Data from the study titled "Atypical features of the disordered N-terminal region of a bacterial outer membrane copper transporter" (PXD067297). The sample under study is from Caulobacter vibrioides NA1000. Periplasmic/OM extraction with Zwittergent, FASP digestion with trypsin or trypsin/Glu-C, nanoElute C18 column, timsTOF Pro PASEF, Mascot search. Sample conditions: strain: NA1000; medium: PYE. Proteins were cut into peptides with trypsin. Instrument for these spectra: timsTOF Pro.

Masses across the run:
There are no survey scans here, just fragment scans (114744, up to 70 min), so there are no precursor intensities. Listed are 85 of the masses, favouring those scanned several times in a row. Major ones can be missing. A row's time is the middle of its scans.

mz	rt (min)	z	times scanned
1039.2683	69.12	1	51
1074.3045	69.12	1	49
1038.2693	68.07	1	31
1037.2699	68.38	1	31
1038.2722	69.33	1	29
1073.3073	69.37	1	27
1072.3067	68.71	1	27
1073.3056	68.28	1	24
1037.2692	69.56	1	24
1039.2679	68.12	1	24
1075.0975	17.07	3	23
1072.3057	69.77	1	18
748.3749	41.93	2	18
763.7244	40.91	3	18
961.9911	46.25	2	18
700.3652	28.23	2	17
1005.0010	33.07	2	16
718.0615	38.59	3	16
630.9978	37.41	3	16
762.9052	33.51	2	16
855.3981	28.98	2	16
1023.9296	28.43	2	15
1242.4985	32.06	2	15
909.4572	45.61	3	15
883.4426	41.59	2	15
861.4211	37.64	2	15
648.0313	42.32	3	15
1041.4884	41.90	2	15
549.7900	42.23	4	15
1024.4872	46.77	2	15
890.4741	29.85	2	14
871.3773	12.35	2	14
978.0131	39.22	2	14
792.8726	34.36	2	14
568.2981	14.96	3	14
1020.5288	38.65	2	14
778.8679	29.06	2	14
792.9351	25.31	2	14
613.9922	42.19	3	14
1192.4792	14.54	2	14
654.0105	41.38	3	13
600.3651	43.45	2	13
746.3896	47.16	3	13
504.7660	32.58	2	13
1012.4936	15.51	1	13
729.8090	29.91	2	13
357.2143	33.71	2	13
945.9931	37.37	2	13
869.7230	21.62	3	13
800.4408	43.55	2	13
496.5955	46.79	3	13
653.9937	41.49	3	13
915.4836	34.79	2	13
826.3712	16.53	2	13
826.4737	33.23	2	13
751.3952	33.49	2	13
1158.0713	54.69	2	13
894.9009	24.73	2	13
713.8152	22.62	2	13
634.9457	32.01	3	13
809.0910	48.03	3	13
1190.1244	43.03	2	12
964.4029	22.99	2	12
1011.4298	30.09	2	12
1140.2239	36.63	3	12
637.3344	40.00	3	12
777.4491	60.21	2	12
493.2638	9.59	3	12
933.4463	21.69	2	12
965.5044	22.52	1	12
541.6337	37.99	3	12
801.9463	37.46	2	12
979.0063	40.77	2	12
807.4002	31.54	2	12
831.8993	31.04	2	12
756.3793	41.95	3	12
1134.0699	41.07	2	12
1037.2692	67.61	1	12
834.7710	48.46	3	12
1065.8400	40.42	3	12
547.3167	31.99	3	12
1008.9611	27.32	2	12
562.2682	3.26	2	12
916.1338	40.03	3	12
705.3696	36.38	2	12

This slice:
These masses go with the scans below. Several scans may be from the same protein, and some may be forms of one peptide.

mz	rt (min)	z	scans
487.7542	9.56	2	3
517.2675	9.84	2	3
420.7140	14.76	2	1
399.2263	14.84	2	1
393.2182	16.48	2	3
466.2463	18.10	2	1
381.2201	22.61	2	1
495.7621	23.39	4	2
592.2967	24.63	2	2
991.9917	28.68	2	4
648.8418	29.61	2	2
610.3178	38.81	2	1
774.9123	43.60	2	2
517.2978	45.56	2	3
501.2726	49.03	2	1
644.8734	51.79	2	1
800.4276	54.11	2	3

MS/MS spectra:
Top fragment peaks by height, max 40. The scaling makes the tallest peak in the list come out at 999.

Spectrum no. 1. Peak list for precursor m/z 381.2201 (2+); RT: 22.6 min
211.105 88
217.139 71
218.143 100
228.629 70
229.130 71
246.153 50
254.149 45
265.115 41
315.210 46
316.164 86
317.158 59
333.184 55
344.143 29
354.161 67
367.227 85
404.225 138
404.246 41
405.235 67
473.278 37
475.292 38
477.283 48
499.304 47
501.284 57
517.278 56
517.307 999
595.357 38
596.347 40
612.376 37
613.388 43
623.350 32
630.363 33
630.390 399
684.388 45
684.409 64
Putative peptide: MLLASAR (near certain, 99%)
Explained peaks:
246.15 → y2 +AR
333.18 → y3 +S
404.23 → y4 +A
517.31 → y5 +L
630.39 → y6 +L
229.13 → y2-17
316.16 → y3-17
499.30 → y5-18
612.38 → y6-18
217.14 → a2

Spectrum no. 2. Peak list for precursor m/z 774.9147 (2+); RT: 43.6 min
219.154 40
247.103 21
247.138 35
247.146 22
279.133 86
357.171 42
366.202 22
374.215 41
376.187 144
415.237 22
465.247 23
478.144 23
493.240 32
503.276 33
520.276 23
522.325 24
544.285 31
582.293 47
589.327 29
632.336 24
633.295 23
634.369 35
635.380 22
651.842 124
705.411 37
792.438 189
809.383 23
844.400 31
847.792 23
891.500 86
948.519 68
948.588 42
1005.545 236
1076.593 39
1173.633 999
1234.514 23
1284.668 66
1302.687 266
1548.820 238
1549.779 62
Putative peptide: VFEPAGGVSAFIQAR (near certain, 99%)
Explained peaks:
374.22 → y3 +QAR
634.37 → y5 +FI
705.41 → y6 +A
792.44 → y7 +S
891.50 → y8 +V
948.52 → y9 +G
1005.55 → y10 +G
503.28 → y10(2+)
1076.59 → y11 +A
1173.63 → y12 +P
1302.69 → y13 +E
651.84 → y13(2+)
247.15 → b2 +VF
376.19 → b3 +E
544.29 → b5 +PA
1284.67 → y13-18
1548.82 → prec

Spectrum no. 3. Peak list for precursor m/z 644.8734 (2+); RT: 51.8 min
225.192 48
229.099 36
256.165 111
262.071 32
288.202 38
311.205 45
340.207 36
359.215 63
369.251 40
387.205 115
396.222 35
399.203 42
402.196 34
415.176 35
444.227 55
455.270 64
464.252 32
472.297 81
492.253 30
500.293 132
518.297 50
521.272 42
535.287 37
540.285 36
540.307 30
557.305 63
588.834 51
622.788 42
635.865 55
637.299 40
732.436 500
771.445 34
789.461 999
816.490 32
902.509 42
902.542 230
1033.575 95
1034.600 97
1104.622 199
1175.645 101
Putative peptide: IAAMLGPSFLLR (near certain, 99%)
Explained peaks:
288.20 → y2 +LR
732.44 → y6
789.46 → y7 +G
902.54 → y8 +L
1033.58 → y9 +M
1104.62 → y10 +A
1175.65 → y11 +A
256.17 → b3 +IAA
387.21 → b4 +M
500.29 → b5 +L
557.31 → b6 +G
771.45 → y7-18
472.30 → a5
635.87 → prec-18(2+)
399.20 → int MLGP

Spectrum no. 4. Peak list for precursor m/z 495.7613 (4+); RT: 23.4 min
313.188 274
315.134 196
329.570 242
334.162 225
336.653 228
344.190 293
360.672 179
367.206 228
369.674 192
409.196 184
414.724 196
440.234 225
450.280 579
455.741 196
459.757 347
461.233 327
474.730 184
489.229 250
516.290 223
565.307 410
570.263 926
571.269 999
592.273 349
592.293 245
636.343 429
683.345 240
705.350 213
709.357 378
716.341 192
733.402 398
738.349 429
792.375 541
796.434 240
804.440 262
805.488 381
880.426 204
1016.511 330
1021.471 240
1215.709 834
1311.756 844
Putative peptide: LISDRPNPAPDAPADFRK (very likely, 90%)
Explained peaks:
450.28 → y3 +FRK
565.31 → y4 +D
636.34 → y5 +A
733.40 → y6 +P
367.21 → y6(2+)
804.44 → y7 +A
1016.51 → y9 +PD
796.43 → b7
592.27 → int PNPAPD

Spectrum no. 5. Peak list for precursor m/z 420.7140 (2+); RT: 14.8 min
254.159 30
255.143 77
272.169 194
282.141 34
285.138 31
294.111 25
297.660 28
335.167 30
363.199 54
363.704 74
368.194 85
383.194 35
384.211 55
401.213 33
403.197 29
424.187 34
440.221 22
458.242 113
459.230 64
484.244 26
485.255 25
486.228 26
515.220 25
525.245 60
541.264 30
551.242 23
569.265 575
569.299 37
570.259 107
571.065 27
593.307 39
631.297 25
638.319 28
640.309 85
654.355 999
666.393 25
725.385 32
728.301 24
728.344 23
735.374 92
Putative peptide: unknown

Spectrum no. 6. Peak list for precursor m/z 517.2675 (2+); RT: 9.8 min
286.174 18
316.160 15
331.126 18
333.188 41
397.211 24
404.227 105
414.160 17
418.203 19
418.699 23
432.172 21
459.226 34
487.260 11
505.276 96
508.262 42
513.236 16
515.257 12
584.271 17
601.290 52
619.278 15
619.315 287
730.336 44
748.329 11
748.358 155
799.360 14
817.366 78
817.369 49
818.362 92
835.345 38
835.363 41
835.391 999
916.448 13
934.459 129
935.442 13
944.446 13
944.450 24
Putative peptide: VVSENTATGR (near certain, 99%)
Explained peaks:
333.19 → y3 +TGR
404.23 → y4 +A
505.28 → y5 +T
619.32 → y6 +N
748.36 → y7 +E
835.39 → y8 +S
418.20 → y8(2+)
934.46 → y9 +V
286.17 → b3 +VVS
316.16 → y3-17
487.26 → y5-18
818.36 → y8-17
916.45 → y9-18
459.23 → y9-17(2+)
397.21 → b4-18
508.26 → prec-18(2+)
331.13 → int SEN
432.17 → int SENT

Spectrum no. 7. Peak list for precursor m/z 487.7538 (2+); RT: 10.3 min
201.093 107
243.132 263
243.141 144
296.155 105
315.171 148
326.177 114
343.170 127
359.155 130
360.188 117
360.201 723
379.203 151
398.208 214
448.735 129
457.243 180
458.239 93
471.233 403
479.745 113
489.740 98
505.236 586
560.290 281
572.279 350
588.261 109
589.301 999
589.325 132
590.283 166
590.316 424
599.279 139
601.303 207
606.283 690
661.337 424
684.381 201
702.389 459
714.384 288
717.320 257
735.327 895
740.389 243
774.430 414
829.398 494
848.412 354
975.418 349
Putative peptide: none found

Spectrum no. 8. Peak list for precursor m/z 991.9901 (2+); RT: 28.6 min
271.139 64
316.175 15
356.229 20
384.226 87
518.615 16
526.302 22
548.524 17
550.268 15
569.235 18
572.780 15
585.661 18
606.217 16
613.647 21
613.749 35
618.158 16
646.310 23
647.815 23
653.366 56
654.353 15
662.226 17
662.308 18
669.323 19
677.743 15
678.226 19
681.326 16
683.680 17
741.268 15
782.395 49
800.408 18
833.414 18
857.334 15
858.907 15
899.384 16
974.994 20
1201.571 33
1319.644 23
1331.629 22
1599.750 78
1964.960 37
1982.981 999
Putative peptide: AQALPTAEGPSQSVAEAAER (very likely, 90%)
Explained peaks:
646.31 → y6
572.78 → y11(2+)
1201.57 → y12 +G
1599.75 → y16
271.14 → b3 +AQA
384.23 → b4 +L
653.37 → b7 +PTA
782.40 → b8 +E
1319.64 → b14-18
356.23 → a4

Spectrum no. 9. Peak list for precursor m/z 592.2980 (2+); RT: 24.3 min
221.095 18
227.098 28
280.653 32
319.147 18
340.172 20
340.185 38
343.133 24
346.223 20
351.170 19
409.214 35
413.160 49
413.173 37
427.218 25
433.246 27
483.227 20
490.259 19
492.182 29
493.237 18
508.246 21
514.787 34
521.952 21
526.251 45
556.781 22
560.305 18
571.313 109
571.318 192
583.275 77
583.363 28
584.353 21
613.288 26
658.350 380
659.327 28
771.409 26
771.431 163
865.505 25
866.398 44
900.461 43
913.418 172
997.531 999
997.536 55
Putative peptide: ADPELSPEAVR (near certain, 99%)
Explained peaks:
571.32 → y5
658.35 → y6 +S
771.43 → y7 +L
997.53 → y9 +PE
556.78 → y10(2+) +D
413.17 → b4
526.25 → b5 +L
613.29 → b6 +S
490.26 → y9-18(2+)
508.25 → b5-18
340.19 → int PEL
427.22 → int PELS

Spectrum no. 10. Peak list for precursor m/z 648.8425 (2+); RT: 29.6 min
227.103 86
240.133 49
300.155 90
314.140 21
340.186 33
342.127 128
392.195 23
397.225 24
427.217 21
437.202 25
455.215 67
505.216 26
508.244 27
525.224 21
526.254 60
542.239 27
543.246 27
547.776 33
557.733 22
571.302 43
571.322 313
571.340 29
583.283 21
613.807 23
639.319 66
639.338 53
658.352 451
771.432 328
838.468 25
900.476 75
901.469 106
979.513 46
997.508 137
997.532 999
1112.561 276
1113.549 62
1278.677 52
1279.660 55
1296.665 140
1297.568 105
Compared with scan 9, this peptide measures about 113.09 Da heavier. Recurring here: scan 9's y5, y6, y7 and y9. Shifted by that mass: scan 9's b4 to 526.25 (b5 here), b5 to 639.34 (b6 here).
Putative peptide: LADPELSPEAVR (near certain, 99%)
Explained peaks:
571.32 → y5
658.35 → y6 +S
771.43 → y7 +L
900.48 → y8 +E
997.53 → y9 +P
1112.56 → y10 +D
300.16 → b3 +LAD
526.25 → b5 +PE
639.34 → b6 +L
979.51 → y9-18
547.78 → y10-18(2+)
508.24 → b5-18
227.10 → int PE
340.19 → int PEL
342.13 → int DPE
427.22 → int PELS
455.22 → int DPEL

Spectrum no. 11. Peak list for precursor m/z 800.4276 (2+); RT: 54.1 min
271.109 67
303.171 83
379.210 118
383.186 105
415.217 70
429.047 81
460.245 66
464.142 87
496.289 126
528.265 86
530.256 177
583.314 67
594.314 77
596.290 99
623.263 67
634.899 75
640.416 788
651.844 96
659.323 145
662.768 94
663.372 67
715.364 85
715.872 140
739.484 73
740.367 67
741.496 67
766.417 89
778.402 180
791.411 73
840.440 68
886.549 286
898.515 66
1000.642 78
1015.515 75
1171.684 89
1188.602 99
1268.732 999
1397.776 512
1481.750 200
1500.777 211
Putative peptide: unknown
A peptide near this m/z would explain some peaks: TVEPGDLFVPLVGVR [z=2] - y6 640.42, y7 739.48, y8 886.55, y11 1171.68, y12 1268.73, y13 1397.78

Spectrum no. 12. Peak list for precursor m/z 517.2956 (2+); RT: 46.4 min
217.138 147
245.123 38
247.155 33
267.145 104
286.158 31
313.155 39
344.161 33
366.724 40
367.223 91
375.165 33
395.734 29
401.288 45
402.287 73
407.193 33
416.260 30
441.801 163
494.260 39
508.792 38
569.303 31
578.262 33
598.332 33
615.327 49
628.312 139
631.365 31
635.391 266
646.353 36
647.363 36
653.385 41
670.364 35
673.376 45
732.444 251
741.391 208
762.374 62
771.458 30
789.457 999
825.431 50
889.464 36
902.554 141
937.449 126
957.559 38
Compared with scan 3, this peptide measures about 255.16 Da lighter. The peaks in common include that scan's y6, y7 and y8.
Putative peptide: MLGPSFLLR (near certain, 99%)
Explained peaks:
401.29 → y3 +LLR
635.39 → y5 +SF
732.44 → y6 +P
366.72 → y6(2+)
789.46 → y7 +G
902.55 → y8 +L
771.46 → y7-18
217.14 → a2
508.79 → prec-17(2+)

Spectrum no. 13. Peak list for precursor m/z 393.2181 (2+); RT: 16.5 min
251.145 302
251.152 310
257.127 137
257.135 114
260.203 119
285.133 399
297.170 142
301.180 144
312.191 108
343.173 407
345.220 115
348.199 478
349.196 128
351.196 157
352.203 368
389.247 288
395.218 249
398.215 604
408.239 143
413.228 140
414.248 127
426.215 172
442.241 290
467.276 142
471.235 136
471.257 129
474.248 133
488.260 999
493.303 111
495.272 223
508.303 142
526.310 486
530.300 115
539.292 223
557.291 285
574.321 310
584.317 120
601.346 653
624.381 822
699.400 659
Putative peptide: SPLHFKG (toss-up, 40%)
Explained peaks:
351.20 → y3 +FKG
488.26 → y4 +H
601.35 → y5 +L
301.18 → y5(2+)
471.24 → y4-17
584.32 → y5-17
Probably co-isolated: EGRVPLHTLR [z=3] - b3 343.17, b4 442.24, y4 526.31, b5 539.29

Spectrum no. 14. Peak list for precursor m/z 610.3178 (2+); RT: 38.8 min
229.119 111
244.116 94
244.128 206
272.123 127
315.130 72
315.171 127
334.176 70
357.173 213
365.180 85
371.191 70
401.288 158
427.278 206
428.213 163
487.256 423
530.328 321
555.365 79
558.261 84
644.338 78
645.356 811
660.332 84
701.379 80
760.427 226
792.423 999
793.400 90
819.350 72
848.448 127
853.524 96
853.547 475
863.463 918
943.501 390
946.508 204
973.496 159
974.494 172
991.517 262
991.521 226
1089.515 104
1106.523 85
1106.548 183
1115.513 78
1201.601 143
Putative peptide: LDQAFDEIIR (near certain, 99%)
Explained peaks:
401.29 → y3 +IIR
530.33 → y4 +E
645.36 → y5 +D
792.42 → y6 +F
863.46 → y7 +A
991.52 → y8 +Q
1106.55 → y9 +D
229.12 → b2 +LD
357.17 → b3 +Q
428.21 → b4 +A
819.35 → b7 +FDE
973.50 → y8-18
974.49 → y8-17
487.26 → y8-18(2+)
1089.52 → y9-17
558.26 → b5-17
315.13 → int DQA

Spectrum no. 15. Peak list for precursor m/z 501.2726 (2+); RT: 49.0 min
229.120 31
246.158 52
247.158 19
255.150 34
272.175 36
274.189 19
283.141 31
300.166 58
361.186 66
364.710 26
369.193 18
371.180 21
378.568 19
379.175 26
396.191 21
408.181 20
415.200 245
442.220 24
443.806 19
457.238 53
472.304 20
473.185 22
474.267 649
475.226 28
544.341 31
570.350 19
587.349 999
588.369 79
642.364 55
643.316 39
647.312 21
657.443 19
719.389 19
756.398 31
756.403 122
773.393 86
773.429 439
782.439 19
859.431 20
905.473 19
Putative peptide: DLWILDAR (likely, 65%) / DLWLLDAR (long shot, 30%)
Explained peaks for the leading candidate:
246.16 → y2 +AR
361.19 → y3 +D
474.27 → y4 +L
587.35 → y5 +I
773.43 → y6 +W
229.12 → b2 +DL
415.20 → b3 +W
756.40 → b6 +ILD
457.24 → y4-17
756.40 → y6-17

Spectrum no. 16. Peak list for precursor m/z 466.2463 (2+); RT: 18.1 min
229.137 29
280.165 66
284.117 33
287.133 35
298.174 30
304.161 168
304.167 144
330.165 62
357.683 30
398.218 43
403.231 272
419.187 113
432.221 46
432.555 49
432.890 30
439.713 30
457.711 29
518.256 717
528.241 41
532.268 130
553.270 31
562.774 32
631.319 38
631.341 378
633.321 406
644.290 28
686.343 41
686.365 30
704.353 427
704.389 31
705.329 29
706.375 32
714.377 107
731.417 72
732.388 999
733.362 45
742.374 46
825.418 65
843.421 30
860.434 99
Putative peptide: AGVATLDER (near certain, 99%)
Explained peaks:
304.16 → y2 +ER
419.19 → y3 +D
532.27 → y4 +L
633.32 → y5 +T
704.35 → y6 +A
860.43 → y8 +GV
287.13 → y2-17
686.34 → y6-18
843.42 → y8-17
330.17 → int TLD
Probably co-isolated: AETLDVER [z=2] - y3 403.23, y4 518.26, y5 631.34, y6 732.39

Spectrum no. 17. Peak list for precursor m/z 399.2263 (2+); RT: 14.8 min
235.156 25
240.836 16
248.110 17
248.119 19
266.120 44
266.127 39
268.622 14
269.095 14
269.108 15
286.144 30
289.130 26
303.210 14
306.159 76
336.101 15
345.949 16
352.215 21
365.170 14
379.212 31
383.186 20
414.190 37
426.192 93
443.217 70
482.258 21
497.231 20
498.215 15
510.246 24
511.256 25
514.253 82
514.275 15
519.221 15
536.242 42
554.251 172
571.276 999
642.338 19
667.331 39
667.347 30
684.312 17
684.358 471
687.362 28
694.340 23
Putative peptide: ILGAHMR (near certain, 99%)
Explained peaks:
306.16 → y2 +MR
443.22 → y3 +H
514.25 → y4 +A
571.28 → y5 +G
286.14 → y5(2+)
684.36 → y6 +L
289.13 → y2-17
426.19 → y3-17
497.23 → y4-17
554.25 → y5-17
667.33 → y6-17
269.11 → int HM

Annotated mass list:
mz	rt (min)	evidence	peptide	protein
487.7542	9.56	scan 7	not assigned	-
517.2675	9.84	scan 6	VVSENTATGR	FeaR-family transcriptional regulator (A0A0H3C670)
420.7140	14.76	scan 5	not assigned	-
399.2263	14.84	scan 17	ILGAHMR	FeaR-family transcriptional regulator (A0A0H3C670)
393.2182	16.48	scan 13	SPLHFKG (only a guess)	MobA-like NTP transferase domain protein (A0A0H3C7K8), if the peptide is right
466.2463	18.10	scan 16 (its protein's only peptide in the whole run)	AGVATLDER	Conserved hypothetical membrane protein (A0A0H3C3V2) (rests on one peptide)
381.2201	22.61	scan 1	MLLASAR	FeaR-family transcriptional regulator (A0A0H3C670)
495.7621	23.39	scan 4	LISDRPNPAPDAPADFRK	hfaB
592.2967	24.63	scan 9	ADPELSPEAVR	FeaR-family transcriptional regulator (A0A0H3C670)
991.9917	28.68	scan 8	AQALPTAEGPSQSVAEAAER	MobA-like NTP transferase domain protein (A0A0H3C7K8)
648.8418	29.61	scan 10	LADPELSPEAVR	FeaR-family transcriptional regulator (A0A0H3C670)
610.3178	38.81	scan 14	LDQAFDEIIR	FeaR-family transcriptional regulator (A0A0H3C670)
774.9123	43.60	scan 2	VFEPAGGVSAFIQAR	FeaR-family transcriptional regulator (A0A0H3C670)
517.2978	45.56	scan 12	MLGPSFLLR	MobA-like NTP transferase domain protein (A0A0H3C7K8)
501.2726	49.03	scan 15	DLWILDAR (I or L uncertain)	FeaR-family transcriptional regulator (A0A0H3C670)
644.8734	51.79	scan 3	IAAMLGPSFLLR	MobA-like NTP transferase domain protein (A0A0H3C7K8)
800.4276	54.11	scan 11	not assigned	-

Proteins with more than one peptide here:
- Scans 1, 2, 6, 9, 10, 14, 15 and 17: 8 peptides of FeaR-family transcriptional regulator (CCNA_00750, A0A0H3C670). These scans cover residues 9-16, 151-167, 213-219, 226-237, 250-264 and 266-275 of its 342 residues.
- Scans 3, 8 and 12: 3 peptides of MobA-like NTP transferase domain protein (CCNA_01211, A0A0H3C7K8). These scans cover residues 105-124 and 219-230 of its 291 residues. Scan 13 may belong here too.